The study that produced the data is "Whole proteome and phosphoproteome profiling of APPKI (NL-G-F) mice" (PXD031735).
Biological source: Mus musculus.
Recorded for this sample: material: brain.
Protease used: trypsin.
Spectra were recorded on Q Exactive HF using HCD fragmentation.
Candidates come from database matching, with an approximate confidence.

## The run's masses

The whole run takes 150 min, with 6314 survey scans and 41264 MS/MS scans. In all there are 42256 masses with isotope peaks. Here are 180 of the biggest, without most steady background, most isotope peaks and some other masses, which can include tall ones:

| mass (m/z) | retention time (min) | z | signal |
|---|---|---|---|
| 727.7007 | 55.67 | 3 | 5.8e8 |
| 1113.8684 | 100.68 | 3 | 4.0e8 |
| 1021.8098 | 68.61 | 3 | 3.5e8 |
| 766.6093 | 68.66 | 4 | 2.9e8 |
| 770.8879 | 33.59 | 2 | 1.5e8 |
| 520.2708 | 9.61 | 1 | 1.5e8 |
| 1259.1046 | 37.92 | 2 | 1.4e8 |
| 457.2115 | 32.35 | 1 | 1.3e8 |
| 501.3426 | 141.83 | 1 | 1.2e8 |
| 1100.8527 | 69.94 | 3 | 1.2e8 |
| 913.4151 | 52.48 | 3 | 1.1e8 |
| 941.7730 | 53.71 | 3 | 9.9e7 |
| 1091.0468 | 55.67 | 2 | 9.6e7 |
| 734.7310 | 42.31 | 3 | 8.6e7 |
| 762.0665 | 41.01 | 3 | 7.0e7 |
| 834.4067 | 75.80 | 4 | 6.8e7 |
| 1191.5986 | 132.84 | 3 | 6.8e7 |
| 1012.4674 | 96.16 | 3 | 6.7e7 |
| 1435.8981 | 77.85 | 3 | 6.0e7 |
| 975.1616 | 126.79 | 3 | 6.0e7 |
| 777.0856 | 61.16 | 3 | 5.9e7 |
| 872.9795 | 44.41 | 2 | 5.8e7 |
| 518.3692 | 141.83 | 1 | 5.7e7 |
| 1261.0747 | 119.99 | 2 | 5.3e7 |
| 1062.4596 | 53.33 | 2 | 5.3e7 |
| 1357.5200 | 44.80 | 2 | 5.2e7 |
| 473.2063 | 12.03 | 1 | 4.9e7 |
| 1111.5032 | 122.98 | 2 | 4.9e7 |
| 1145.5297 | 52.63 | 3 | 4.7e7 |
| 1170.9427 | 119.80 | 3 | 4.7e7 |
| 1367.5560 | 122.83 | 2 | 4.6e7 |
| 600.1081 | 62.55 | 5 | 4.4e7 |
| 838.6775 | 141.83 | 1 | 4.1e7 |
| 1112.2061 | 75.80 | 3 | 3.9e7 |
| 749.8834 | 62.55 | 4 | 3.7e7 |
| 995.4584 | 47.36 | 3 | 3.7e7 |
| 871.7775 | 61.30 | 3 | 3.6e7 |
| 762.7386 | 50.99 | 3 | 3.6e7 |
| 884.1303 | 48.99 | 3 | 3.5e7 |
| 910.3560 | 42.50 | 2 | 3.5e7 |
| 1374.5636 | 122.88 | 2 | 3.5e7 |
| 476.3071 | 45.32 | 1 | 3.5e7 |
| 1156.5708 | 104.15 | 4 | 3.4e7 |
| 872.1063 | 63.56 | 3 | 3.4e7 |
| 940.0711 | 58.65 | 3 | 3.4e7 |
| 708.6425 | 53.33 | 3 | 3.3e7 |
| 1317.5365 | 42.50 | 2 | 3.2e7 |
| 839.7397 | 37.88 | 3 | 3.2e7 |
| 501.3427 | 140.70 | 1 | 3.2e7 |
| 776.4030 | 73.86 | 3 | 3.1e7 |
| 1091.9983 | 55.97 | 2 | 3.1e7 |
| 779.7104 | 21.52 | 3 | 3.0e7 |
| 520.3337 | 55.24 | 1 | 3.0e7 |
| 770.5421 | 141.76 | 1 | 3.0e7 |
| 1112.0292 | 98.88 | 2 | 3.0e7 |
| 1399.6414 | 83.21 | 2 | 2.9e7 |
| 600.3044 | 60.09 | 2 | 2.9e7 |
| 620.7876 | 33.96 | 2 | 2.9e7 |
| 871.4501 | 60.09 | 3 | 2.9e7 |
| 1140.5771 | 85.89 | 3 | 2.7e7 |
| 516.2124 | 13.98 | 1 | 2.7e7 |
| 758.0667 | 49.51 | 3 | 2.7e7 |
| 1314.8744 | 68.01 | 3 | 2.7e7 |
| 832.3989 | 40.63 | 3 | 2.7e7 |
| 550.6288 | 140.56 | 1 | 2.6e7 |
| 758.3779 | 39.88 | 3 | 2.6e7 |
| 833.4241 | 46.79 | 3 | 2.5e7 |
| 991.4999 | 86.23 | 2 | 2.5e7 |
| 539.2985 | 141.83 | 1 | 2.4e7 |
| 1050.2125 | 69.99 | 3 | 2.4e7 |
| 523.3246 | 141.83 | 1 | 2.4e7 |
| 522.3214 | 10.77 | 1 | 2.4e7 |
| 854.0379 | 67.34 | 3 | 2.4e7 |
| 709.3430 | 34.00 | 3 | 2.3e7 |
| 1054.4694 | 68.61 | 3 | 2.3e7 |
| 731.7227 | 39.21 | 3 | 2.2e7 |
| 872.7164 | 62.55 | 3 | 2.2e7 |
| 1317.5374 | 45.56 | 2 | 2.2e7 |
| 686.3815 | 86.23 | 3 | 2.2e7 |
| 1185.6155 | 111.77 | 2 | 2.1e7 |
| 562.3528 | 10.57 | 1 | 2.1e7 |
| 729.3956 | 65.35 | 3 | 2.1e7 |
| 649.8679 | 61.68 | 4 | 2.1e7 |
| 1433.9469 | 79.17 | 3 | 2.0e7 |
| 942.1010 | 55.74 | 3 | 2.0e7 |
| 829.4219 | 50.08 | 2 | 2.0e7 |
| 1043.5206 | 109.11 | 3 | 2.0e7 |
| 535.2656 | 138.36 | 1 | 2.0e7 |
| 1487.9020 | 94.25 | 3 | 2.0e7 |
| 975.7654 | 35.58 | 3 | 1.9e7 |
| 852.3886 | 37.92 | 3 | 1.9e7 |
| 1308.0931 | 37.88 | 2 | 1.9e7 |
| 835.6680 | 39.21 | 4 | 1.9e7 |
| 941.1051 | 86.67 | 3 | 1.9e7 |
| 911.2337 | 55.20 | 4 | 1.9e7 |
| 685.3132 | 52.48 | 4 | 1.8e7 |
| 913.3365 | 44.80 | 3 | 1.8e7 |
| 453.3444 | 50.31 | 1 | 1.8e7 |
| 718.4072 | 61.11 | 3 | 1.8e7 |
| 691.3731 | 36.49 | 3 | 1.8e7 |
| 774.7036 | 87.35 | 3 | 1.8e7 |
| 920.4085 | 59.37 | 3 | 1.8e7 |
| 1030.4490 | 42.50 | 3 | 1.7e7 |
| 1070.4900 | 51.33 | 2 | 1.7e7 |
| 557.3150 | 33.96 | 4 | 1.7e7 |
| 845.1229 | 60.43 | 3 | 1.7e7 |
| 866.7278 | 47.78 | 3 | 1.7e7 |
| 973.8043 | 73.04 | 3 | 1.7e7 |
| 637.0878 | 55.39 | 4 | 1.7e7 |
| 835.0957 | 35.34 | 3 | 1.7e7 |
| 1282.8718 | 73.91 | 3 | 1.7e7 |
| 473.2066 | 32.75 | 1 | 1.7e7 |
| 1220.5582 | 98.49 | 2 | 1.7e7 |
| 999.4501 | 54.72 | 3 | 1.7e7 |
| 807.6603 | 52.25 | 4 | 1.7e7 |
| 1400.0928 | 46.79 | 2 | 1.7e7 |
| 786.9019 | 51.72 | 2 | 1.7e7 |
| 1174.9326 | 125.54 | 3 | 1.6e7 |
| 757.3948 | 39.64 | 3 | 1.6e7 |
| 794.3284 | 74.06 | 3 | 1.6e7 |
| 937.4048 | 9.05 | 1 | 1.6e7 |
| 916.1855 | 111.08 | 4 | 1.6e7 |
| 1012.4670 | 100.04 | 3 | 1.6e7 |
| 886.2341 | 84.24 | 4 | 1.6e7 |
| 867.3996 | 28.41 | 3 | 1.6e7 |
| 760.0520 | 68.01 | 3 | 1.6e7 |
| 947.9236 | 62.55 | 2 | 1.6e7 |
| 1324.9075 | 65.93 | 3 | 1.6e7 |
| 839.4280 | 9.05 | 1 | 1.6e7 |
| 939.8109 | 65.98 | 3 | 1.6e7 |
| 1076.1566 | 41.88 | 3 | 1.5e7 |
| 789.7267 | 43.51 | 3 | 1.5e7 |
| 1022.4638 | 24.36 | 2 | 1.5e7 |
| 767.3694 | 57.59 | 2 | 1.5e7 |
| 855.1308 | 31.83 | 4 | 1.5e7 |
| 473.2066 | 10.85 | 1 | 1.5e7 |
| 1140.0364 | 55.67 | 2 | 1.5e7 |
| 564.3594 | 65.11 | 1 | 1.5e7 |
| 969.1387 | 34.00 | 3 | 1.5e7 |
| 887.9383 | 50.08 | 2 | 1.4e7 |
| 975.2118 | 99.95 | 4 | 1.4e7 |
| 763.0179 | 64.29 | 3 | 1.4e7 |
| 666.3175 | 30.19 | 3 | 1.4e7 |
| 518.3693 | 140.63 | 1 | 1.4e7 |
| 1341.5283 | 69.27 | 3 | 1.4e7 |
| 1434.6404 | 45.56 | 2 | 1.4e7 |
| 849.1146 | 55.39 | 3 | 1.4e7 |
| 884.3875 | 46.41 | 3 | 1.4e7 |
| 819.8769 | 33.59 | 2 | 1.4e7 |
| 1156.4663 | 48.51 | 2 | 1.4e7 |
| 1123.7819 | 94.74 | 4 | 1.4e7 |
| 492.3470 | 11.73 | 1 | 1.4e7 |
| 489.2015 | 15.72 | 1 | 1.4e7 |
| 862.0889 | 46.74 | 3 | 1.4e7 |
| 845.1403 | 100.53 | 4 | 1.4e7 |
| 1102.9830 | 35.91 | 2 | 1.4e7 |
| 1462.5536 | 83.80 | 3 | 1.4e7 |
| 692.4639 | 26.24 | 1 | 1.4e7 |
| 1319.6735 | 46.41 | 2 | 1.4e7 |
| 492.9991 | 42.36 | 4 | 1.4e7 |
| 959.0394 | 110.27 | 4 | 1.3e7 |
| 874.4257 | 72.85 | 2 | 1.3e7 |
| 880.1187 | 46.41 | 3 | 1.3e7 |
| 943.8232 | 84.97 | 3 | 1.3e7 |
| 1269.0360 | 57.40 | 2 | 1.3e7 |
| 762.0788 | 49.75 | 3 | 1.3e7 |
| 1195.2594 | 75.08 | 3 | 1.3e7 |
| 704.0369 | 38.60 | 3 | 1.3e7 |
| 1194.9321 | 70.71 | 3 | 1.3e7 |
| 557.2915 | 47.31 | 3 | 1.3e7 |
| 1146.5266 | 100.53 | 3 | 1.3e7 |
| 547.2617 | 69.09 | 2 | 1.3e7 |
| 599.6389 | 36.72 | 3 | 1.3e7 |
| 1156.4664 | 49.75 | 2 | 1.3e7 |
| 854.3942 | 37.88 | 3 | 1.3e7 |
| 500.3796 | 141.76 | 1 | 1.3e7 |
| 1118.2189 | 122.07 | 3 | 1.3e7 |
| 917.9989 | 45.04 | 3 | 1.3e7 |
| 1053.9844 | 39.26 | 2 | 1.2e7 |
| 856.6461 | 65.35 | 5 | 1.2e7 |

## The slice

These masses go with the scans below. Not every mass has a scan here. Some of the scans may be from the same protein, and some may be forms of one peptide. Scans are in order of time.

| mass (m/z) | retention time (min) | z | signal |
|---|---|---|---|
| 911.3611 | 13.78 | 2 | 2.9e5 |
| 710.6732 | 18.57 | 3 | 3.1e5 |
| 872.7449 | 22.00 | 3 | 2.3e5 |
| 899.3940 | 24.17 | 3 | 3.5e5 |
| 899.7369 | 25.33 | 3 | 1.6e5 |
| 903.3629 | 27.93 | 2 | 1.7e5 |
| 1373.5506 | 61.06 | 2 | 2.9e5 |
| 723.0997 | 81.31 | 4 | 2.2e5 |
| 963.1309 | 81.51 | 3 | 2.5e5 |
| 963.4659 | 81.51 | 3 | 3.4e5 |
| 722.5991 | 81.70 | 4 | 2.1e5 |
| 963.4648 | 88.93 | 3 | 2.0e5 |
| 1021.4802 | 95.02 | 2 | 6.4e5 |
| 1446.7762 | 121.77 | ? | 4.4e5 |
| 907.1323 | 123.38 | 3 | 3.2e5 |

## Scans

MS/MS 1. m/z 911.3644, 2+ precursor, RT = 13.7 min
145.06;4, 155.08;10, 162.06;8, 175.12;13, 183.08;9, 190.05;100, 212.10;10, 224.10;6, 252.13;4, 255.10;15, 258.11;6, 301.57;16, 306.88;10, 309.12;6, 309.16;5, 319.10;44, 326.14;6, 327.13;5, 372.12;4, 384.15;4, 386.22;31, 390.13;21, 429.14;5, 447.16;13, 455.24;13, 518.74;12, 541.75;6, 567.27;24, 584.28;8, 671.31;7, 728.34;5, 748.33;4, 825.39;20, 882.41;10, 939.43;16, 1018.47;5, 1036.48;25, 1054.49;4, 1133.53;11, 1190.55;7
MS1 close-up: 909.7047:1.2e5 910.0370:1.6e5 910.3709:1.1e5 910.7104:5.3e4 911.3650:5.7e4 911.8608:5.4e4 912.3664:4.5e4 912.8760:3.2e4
Matched peaks:
- 175.12: y1
- 386.22: y3
- 190.05: b1
- 319.10: b2
- 390.13: b3
- 447.16: b4
- 455.24: y4-98
- 584.28: y5-98
- 671.31: y6-98
- 728.34: y7-98
- 825.39: y8-98
- 882.41: y9-98
- 939.43: y10-98
- 1036.48: y11-98
- 518.74: y11-98^2
- 1133.53: y12-98
- 567.27: y12-98^2
- 1190.55: y13-98
- 255.10: b2-64
- 326.14: b3-64
- 372.12: b3-18
- 429.14: b4-18
- 162.06: a1
- 145.06: int GS
- 155.08: int GP
- 212.10: int PN
- 252.13: int GPP
- 258.11: int EAG
- 309.16: int GPPG
Candidate: (+42.01)-M(+15.99)EAGSGPPGGPGSES(+79.97)PNR
Assignment confidence: confident
From: IQ motif and SEC7 domain-containing protein 2 (Iqsec2, Q5DU25)

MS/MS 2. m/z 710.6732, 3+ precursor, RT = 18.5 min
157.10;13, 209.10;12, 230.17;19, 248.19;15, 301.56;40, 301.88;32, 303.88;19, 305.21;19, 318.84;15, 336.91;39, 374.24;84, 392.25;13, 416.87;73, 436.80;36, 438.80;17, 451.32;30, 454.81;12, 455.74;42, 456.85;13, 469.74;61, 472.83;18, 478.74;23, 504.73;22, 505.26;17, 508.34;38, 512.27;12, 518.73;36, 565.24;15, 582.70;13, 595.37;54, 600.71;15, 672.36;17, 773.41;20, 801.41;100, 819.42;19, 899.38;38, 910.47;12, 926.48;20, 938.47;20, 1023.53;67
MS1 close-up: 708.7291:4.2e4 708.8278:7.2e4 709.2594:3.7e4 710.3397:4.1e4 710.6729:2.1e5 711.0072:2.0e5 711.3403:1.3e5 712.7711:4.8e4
Matched peaks:
- 451.32: y1
- 508.34: y2
- 595.37: y3
- 926.48: y6
- 1023.53: y7
- 512.27: y7^2
- 899.38: b6
- 518.73: b7^2
- 672.36: b5-98
- 801.41: b6-98
- 938.47: b7-98
- 469.74: b7-98^2
- 505.26: b8-98^2
- 209.10: int HA
- 565.24: int PSGGEH
- 305.21: cleaved tag
Candidate: (+304.21)-S(+79.97)PSGGEHAPSEDSGK(+304.21)
Assignment confidence: possible
Could also be: (+304.21)-SPS(+79.97)GGEHAPSEDSGK(+304.21) (possible)
Localization is not certain.
From: Phosphatidylinositol-3-phosphate phosphatase MTMR7 (Mtmr7, Q9Z2C9)

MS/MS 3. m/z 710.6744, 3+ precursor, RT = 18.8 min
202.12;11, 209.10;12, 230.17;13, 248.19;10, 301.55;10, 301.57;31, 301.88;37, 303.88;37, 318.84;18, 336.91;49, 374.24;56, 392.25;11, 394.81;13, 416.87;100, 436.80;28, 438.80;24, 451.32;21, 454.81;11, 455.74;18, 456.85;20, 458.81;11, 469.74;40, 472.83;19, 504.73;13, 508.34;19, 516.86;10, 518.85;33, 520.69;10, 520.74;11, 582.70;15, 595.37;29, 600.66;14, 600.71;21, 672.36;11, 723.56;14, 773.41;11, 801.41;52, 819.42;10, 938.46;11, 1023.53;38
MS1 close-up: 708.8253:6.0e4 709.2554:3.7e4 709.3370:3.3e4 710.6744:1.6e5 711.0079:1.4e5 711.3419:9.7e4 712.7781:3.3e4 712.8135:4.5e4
Matched peaks:
- 451.32: y1
- 508.34: y2
- 595.37: y3
- 1023.53: y7
- 672.36: b5-98
- 801.41: b6-98
- 938.46: b7-98
- 469.74: b7-98^2
Candidate: (+304.21)-S(+79.97)PSGGEHAPSEDSGK(+304.21)
Assignment confidence: possible
Could also be: (+304.21)-SPS(+79.97)GGEHAPSEDSGK(+304.21) (unlikely)
Localization is not certain.
From: Phosphatidylinositol-3-phosphate phosphatase MTMR7 (Mtmr7, Q9Z2C9)

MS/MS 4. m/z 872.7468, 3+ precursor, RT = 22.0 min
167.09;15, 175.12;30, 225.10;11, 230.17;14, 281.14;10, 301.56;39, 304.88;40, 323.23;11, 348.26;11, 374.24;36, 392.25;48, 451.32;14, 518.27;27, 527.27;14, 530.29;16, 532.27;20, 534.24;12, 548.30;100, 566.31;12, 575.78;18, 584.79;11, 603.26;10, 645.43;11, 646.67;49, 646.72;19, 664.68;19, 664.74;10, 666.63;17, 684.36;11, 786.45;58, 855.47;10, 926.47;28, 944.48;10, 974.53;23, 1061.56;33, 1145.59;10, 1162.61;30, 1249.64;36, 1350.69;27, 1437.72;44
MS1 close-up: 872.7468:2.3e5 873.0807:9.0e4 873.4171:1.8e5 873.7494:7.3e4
Matched peaks:
- 175.12: y1
- 786.45: y7
- 974.53: y9
- 1061.56: y10
- 1162.61: y11
- 1249.64: y12
- 1350.69: y13
- 1437.72: y14
- 392.25: b1
- 855.47: y8-18
- 1145.59: y11-17
- 548.30: b3-98
- 944.48: b9-98
- 584.79: b11-98^2
- 225.10: int HS
Candidate: (+304.21)-SSS(+79.97)PGAGGGHSTSTSTSPATTLQR
Assignment confidence: likely
Could also be: (+304.21)-SS(+79.97)SPGAGGGHSTSTSTSPATTLQR (unlikely)
Localization is not certain.
From: IQ motif and SEC7 domain-containing protein 2 (Iqsec2, Q5DU25)

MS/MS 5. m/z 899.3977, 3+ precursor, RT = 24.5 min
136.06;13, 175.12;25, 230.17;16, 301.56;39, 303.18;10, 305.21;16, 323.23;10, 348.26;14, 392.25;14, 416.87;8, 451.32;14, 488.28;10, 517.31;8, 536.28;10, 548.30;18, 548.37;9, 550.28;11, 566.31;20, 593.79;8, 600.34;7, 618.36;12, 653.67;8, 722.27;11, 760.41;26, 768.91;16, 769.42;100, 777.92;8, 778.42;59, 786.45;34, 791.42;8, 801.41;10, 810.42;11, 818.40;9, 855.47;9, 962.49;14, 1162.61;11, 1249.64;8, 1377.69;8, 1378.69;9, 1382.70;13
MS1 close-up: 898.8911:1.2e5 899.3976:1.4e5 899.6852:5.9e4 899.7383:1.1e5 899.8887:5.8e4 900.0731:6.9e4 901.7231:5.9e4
Matched peaks:
- 175.12: y1
- 303.18: y2
- 517.31: y4
- 618.36: y5
- 786.45: y7
- 392.25: b1
- 566.31: b3
- 791.42: b6
- 962.49: b9
- 550.28: b10^2
- 593.79: b11^2
- 600.34: y5-18
- 769.42: y7-17
- 855.47: y8-98
- 548.30: b3-18
- 305.21: cleaved tag
Candidate: (+304.21)-SSSPGAGGGHSTS(+79.97)TSTS(+79.97)PATTLQR
Assignment confidence: unlikely
Could also be: (+304.21)-SSSPGAGGGHSTSTS(+79.97)TS(+79.97)PATTLQR (unlikely); (+304.21)-SSSPGAGGGHSTSTST(+79.97)S(+79.97)PATTLQR (unlikely); (+304.21)-SSSPGAGGGHSTST(+79.97)STS(+79.97)PATTLQR (unlikely)
Localization is not certain.
From: IQ motif and SEC7 domain-containing protein 2 (Iqsec2, Q5DU25), if the peptide is right

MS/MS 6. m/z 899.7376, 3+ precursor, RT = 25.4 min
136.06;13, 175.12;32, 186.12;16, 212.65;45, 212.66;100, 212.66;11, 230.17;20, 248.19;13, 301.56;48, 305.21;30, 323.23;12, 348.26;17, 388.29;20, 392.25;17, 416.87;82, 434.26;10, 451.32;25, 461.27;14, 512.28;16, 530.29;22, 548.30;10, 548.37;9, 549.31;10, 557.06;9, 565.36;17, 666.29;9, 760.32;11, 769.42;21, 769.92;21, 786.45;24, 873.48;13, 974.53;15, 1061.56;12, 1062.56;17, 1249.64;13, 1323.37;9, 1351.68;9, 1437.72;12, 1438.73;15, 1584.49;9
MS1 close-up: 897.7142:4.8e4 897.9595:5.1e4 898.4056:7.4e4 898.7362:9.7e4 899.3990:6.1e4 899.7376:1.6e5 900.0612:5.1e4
Matched peaks:
- 175.12: y1
- 786.45: y7
- 873.48: y8
- 974.53: y9
- 1061.56: y10
- 1249.64: y12
- 392.25: b1
- 769.42: y7-17
- 461.27: b2-18
- 548.30: b3-98
- 305.21: cleaved tag
- 549.31: b3-98 M+1
- 1062.56: y10 M+1
Candidate: (+304.21)-SSS(+79.97)PGAGGGHST(+79.97)STSTSPATTLQR via the M+1 peak
Assignment confidence: unlikely
Could also be: (+304.21)-SSS(+79.97)PGAGGGHS(+79.97)TSTSTSPATTLQR via the M+1 peak (unlikely); (+304.21)-SS(+79.97)SPGAGGGHST(+79.97)STSTSPATTLQR via the M+1 peak (unlikely); (+304.21)-SS(+79.97)S(+79.97)PGAGGGHSTSTSTSPATTLQR via the M+1 peak (unlikely)
Localization is not certain.
From: IQ motif and SEC7 domain-containing protein 2 (Iqsec2, Q5DU25), if the peptide is right

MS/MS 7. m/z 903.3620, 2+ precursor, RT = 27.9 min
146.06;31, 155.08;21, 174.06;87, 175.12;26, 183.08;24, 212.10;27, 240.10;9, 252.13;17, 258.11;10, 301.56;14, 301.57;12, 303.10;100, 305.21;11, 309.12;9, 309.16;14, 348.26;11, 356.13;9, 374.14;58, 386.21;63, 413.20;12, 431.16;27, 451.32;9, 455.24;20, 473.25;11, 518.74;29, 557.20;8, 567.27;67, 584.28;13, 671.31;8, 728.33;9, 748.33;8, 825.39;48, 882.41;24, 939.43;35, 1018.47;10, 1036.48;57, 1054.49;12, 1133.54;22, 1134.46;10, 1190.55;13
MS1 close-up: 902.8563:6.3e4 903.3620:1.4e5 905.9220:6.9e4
Compared with scan 1, this peptide measures about 16.00 Da lighter. Recurring here: that scan's y1 and y3. Moved by the same mass: scan 1's b3 to 374.14, b4 to 431.16.
Matched peaks:
- 175.12: y1
- 386.21: y3
- 1134.46: y11
- 174.06: b1
- 303.10: b2
- 374.14: b3
- 431.16: b4
- 455.24: y4-98
- 584.28: y5-98
- 671.31: y6-98
- 728.33: y7-98
- 825.39: y8-98
- 882.41: y9-98
- 939.43: y10-98
- 1036.48: y11-98
- 518.74: y11-98^2
- 1133.54: y12-98
- 567.27: y12-98^2
- 1190.55: y13-98
- 356.13: b3-18
- 557.20: b6-18
- 146.06: a1
- 155.08: int GP
- 212.10: int PN
- 240.10: int EAG-18
- 252.13: int GPP
- 258.11: int EAG
- 309.16: int GPPG
Candidate: (+42.01)-MEAGSGPPGGPGSES(+79.97)PNR
Assignment confidence: likely
Could also be: (+42.01)-MEAGSGPPGGPGS(+79.97)ESPNR (unlikely)
Localization is not certain.
From: IQ motif and SEC7 domain-containing protein 2 (Iqsec2, Q5DU25)

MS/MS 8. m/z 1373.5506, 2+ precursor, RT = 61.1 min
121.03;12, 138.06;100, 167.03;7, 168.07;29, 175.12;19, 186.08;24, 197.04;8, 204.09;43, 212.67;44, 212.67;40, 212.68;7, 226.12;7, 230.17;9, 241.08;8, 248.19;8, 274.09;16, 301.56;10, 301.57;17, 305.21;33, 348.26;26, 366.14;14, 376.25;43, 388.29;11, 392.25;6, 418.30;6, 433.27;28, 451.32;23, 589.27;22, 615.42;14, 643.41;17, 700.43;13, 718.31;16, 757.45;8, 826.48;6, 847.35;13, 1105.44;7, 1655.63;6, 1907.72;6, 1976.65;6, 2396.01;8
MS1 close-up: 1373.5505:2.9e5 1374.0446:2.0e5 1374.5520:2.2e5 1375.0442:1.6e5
Matched peaks:
- 175.12: y1
- 589.27: y7
- 718.31: y8
- 847.35: y9
- 1105.44: y11
- 1655.63: y15
- 376.25: b1
- 433.27: b2
- 643.41: b4
- 700.43: b5
- 757.45: b6
- 826.48: b7-98
- 348.26: a1
- 615.42: a4
- 305.21: cleaved tag
Candidate: (+304.21)-AGPLGGS(+79.97)S(+79.97)YEEEEEEEGGGGGER
Assignment confidence: likely
Could also be: (+304.21)-AGPLGGS(+79.97)SY(+79.97)EEEEEEEGGGGGER (unlikely)
Localization is not certain.
From: Nectin-1 (Nectin1, Q9JKF6)

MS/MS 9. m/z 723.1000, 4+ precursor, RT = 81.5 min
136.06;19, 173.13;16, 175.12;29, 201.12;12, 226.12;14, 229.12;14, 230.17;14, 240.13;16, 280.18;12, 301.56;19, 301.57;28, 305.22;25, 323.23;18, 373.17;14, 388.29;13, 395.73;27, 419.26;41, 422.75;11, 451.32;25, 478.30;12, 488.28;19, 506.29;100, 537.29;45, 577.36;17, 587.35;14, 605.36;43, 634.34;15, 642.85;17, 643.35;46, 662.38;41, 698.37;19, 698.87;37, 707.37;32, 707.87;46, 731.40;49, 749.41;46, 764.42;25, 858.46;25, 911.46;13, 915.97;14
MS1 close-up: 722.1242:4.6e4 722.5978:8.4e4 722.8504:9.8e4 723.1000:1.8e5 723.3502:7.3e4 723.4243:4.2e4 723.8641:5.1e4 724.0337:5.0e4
Matched peaks:
- 175.12: y1
- 537.29: y4
- 395.73: y6^2
- 419.26: b1
- 506.29: b2
- 605.36: b3
- 662.38: b4
- 749.41: b5
- 488.28: b2-18
- 587.35: b3-18
- 731.40: b5-18
- 478.30: a2
- 577.36: a3
- 173.13: int SL-28
- 201.12: int SL
- 229.12: int LD
- 373.17: int GSLD
- 305.22: cleaved tag
Candidate: (+304.21)-NSVGSLDS(+79.97)TIEGSVISS(+79.97)PRPHQR via the M+2 peak
Assignment confidence: unlikely
Could also be: (+304.21)-NSVGSLDSTIEGS(+79.97)VISS(+79.97)PRPHQR via the M+2 peak (unlikely); (+304.21)-NSVGSLDSTIEGSVIS(+79.97)S(+79.97)PRPHQR via the M+2 peak (unlikely); (+304.21)-NSVGSLDST(+79.97)IEGSVISS(+79.97)PRPHQR via the M+2 peak (unlikely)
Localization is not certain.
From: IQ motif and SEC7 domain-containing protein 2 (Iqsec2, Q5DU25), if the peptide is right

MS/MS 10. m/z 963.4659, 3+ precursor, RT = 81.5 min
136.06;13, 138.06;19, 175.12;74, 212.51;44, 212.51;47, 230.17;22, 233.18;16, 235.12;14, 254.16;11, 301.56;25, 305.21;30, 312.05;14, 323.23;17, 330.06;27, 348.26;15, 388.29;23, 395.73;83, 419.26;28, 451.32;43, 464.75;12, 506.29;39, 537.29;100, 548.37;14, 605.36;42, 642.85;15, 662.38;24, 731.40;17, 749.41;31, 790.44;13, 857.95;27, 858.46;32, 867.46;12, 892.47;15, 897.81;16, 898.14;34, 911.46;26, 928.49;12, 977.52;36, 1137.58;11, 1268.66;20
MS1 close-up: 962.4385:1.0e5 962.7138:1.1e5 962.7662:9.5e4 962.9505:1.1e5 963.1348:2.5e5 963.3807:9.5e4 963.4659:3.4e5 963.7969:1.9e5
Matched peaks:
- 175.12: y1
- 537.29: y4
- 790.44: y6
- 395.73: y6^2
- 419.26: b1
- 506.29: b2
- 605.36: b3
- 662.38: b4
- 749.41: b5
- 977.52: b7
- 731.40: b5-18
- 235.12: int PH
- 254.16: int PR
- 305.21: cleaved tag
Candidate: (+304.21)-NSVGSLDS(+79.97)TIEGSVISS(+79.97)PRPHQR via the M+1 peak
Assignment confidence: unlikely
Could also be: (+304.21)-NSVGSLDST(+79.97)IEGSVISS(+79.97)PRPHQR via the M+1 peak (unlikely); (+304.21)-NSVGSLDSTIEGS(+79.97)VISS(+79.97)PRPHQR via the M+1 peak (unlikely); (+304.21)-NSVGSLDSTIEGSVIS(+79.97)S(+79.97)PRPHQR via the M+1 peak (unlikely)
Localization is not certain.
From: IQ motif and SEC7 domain-containing protein 2 (Iqsec2, Q5DU25)

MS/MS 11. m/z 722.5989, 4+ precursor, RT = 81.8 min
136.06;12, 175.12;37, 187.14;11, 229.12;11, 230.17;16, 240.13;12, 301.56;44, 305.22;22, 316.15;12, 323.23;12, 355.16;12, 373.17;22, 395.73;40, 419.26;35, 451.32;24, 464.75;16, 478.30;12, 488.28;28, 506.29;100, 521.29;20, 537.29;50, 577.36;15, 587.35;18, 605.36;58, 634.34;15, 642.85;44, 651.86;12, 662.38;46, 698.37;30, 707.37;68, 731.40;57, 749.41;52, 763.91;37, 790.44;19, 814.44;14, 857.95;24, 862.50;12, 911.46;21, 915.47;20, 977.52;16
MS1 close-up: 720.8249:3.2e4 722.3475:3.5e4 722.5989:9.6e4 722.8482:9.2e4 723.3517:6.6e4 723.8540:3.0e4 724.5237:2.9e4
Matched peaks:
- 175.12: y1
- 537.29: y4
- 790.44: y6
- 395.73: y6^2
- 419.26: b1
- 506.29: b2
- 605.36: b3
- 662.38: b4
- 749.41: b5
- 862.50: b6
- 977.52: b7
- 651.86: y12-98^2
- 488.28: b2-18
- 587.35: b3-18
- 731.40: b5-18
- 478.30: a2
- 577.36: a3
- 229.12: int LD
- 316.15: int SLD
- 373.17: int GSLD
- 305.22: cleaved tag
Candidate: (+304.21)-NSVGSLDS(+79.97)TIEGSVISS(+79.97)PRPHQR
Assignment confidence: possible
Could also be: (+304.21)-NSVGSLDST(+79.97)IEGSVISS(+79.97)PRPHQR (unlikely); (+304.21)-NSVGSLDSTIEGS(+79.97)VISS(+79.97)PRPHQR (unlikely); (+304.21)-NSVGSLDSTIEGSVIS(+79.97)S(+79.97)PRPHQR (unlikely)
Localization is not certain.
From: IQ motif and SEC7 domain-containing protein 2 (Iqsec2, Q5DU25)

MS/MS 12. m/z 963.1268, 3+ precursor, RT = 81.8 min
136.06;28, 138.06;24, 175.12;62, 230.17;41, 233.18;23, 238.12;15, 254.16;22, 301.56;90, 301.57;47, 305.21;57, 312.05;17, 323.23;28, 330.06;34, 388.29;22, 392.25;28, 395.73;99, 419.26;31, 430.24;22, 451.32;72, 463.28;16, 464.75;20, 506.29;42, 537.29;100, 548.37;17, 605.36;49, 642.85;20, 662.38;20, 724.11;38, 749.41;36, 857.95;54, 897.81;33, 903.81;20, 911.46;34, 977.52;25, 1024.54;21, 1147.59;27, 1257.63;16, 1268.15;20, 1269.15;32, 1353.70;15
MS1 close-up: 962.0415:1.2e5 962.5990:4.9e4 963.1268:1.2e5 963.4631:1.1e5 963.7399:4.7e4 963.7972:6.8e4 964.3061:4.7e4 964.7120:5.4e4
Matched peaks:
- 175.12: y1
- 537.29: y4
- 395.73: y6^2
- 419.26: b1
- 506.29: b2
- 605.36: b3
- 662.38: b4
- 749.41: b5
- 977.52: b7
- 430.24: y7-98^2
- 1147.59: b9-18
- 305.21: cleaved tag
Candidate: (+304.21)-NSVGSLDSTIEGSVIS(+79.97)S(+79.97)PRPHQR
Assignment confidence: possible
Could also be: (+304.21)-NSVGSLDSTIEGS(+79.97)VISS(+79.97)PRPHQR (unlikely); (+304.21)-NSVGSLDS(+79.97)TIEGSVISS(+79.97)PRPHQR (unlikely); (+304.21)-NSVGSLDST(+79.97)IEGSVISS(+79.97)PRPHQR (unlikely)
Localization is not certain.
From: IQ motif and SEC7 domain-containing protein 2 (Iqsec2, Q5DU25)

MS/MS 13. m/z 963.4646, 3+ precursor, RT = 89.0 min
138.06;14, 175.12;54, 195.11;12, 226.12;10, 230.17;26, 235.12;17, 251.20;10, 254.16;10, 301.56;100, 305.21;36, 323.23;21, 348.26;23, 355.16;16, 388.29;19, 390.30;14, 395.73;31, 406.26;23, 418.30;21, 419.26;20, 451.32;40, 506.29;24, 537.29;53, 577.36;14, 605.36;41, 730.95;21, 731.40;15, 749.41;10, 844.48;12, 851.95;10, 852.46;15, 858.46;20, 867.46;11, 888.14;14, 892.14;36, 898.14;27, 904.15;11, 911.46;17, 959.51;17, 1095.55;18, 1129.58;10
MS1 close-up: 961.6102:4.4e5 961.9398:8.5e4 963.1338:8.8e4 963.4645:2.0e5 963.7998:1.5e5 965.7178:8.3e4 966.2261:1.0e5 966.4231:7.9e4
Matched peaks:
- 175.12: y1
- 537.29: y4
- 395.73: y6^2
- 419.26: b1
- 506.29: b2
- 605.36: b3
- 749.41: b5
- 731.40: b5-18
- 844.48: b6-18
- 959.51: b7-18
- 577.36: a3
- 305.21: cleaved tag
Candidate: (+304.21)-NSVGSLDS(+79.97)TIEGSVISS(+79.97)PRPHQR via the M+1 peak
Assignment confidence: unlikely
Could also be: (+304.21)-NSVGSLDST(+79.97)IEGSVISS(+79.97)PRPHQR via the M+1 peak (unlikely); (+304.21)-NSVGS(+79.97)LDSTIEGSVISS(+79.97)PRPHQR via the M+1 peak (unlikely); (+304.21)-NSVGSLDSTIEGS(+79.97)VISS(+79.97)PRPHQR via the M+1 peak (unlikely)
Localization is not certain.
From: IQ motif and SEC7 domain-containing protein 2 (Iqsec2, Q5DU25), if the peptide is right

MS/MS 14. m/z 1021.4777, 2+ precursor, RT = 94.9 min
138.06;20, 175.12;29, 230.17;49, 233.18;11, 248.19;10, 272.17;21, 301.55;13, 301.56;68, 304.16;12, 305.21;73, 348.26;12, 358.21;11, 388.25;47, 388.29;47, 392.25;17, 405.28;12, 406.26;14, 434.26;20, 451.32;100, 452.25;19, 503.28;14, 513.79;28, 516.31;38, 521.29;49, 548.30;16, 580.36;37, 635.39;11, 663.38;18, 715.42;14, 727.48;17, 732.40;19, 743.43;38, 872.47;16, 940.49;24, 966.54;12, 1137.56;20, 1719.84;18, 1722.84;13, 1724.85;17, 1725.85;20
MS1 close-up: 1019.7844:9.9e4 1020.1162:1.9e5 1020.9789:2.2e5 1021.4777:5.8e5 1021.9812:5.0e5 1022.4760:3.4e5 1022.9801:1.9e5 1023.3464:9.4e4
Matched peaks:
- 451.32: y1
- 580.36: y2
- 743.43: y3
- 872.47: y4
- 452.25: b1
- 516.31: b2-64
- 663.38: b3-64
- 305.21: cleaved tag
Candidate: (+304.21)-M(+15.99)QFS(+79.97)FEEYEK(+304.21)
Assignment confidence: confident
From: IQ motif and SEC7 domain-containing protein 2 (Iqsec2, Q5DU25)

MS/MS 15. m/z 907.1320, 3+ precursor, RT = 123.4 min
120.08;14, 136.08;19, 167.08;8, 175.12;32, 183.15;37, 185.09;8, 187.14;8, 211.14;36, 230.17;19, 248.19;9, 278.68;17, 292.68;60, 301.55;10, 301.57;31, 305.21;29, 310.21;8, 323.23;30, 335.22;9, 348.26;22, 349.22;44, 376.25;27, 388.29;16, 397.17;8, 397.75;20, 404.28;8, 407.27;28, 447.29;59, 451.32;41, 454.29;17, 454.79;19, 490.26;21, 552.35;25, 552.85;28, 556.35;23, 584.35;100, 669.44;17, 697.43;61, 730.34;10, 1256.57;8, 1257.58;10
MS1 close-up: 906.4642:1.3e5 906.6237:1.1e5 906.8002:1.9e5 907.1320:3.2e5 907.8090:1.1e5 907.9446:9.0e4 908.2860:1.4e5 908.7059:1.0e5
Matched peaks:
- 175.12: y1
- 490.26: y4
- 376.25: b1
- 447.29: b2
- 584.35: b3
- 292.68: b3^2
- 697.43: b4
- 349.22: b4^2
- 397.75: b5^2
- 454.29: b6^2
- 1256.57: y12-18
- 552.35: b8-98^2
- 348.26: a1
- 556.35: a3
- 669.44: a4
- 167.08: int PS-18
- 183.15: int LP-28
- 185.09: int PS
- 211.14: int LP
- 397.17: int PPSD
- 305.21: cleaved tag
- 454.79: b6^2 M+1
- 552.85: b8-98^2 M+1
- 1257.58: y12-18 M+1
Candidate: (+304.21)-AAHLPLLT(+79.97)IEPPSDSSVDLSDR via the M+2 peak
Assignment confidence: possible
Could also be: (+304.21)-AAHLPLLTIEPPSDS(+79.97)SVDLSDR via the M+2 peak (unlikely); (+304.21)-AAHLPLLTIEPPSDSS(+79.97)VDLSDR via the M+2 peak (unlikely); (+304.21)-AAHLPLLTIEPPS(+79.97)DSSVDLSDR via the M+2 peak (unlikely)
Localization is not certain.
From: IQ motif and SEC7 domain-containing protein 2 (Iqsec2, Q5DU25)

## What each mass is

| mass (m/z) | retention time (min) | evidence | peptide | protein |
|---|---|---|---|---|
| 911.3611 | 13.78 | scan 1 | (+42.01)-M(+15.99)EAGSGPPGGPGSES(+79.97)PNR | Iqsec2 |
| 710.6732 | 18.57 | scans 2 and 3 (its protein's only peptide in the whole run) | (+304.21)-S(+79.97)PSGGEHAPSEDSGK(+304.21) (site uncertain) | Mtmr7 (rests on one peptide) |
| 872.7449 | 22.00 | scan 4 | (+304.21)-SSS(+79.97)PGAGGGHSTSTSTSPATTLQR (site uncertain) | Iqsec2 |
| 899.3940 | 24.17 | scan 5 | (+304.21)-SSSPGAGGGHSTS(+79.97)TSTS(+79.97)PATTLQR (only a guess) | Iqsec2, if the peptide is right |
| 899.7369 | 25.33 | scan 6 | (+304.21)-SSS(+79.97)PGAGGGHST(+79.97)STSTSPATTLQR via the M+1 peak (only a guess) | Iqsec2, if the peptide is right |
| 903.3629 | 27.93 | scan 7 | (+42.01)-MEAGSGPPGGPGSES(+79.97)PNR (site uncertain) | Iqsec2 |
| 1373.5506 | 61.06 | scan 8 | (+304.21)-AGPLGGS(+79.97)S(+79.97)YEEEEEEEGGGGGER (site uncertain) | Nectin1 |
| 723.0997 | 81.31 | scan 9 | (+304.21)-NSVGSLDS(+79.97)TIEGSVISS(+79.97)PRPHQR via the M+2 peak (only a guess) | Iqsec2, if the peptide is right |
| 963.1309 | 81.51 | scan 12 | (+304.21)-NSVGSLDSTIEGSVIS(+79.97)S(+79.97)PRPHQR (site uncertain) | Iqsec2 |
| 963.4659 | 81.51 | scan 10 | (+304.21)-NSVGSLDS(+79.97)TIEGSVISS(+79.97)PRPHQR via the M+1 peak (site uncertain) | Iqsec2 |
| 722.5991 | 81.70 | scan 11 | (+304.21)-NSVGSLDS(+79.97)TIEGSVISS(+79.97)PRPHQR (site uncertain) | Iqsec2 |
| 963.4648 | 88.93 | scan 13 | (+304.21)-NSVGSLDS(+79.97)TIEGSVISS(+79.97)PRPHQR via the M+1 peak (only a guess) | Iqsec2, if the peptide is right |
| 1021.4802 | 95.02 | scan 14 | (+304.21)-M(+15.99)QFS(+79.97)FEEYEK(+304.21) | Iqsec2 |
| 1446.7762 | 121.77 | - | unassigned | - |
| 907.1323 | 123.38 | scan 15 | (+304.21)-AAHLPLLT(+79.97)IEPPSDSSVDLSDR via the M+2 peak (site uncertain) | Iqsec2 |

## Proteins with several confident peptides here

- Scans 1, 4, 7, 10, 11, 12, 14 and 15: 5 peptides of IQ motif and SEC7 domain-containing protein 2 (Iqsec2, Q5DU25). These scans cover residues 1-18, 212-235, 380-389, 578-599 and 1147-1169 of its 1478 residues. Scans 5, 6, 9 and 13 may belong here too.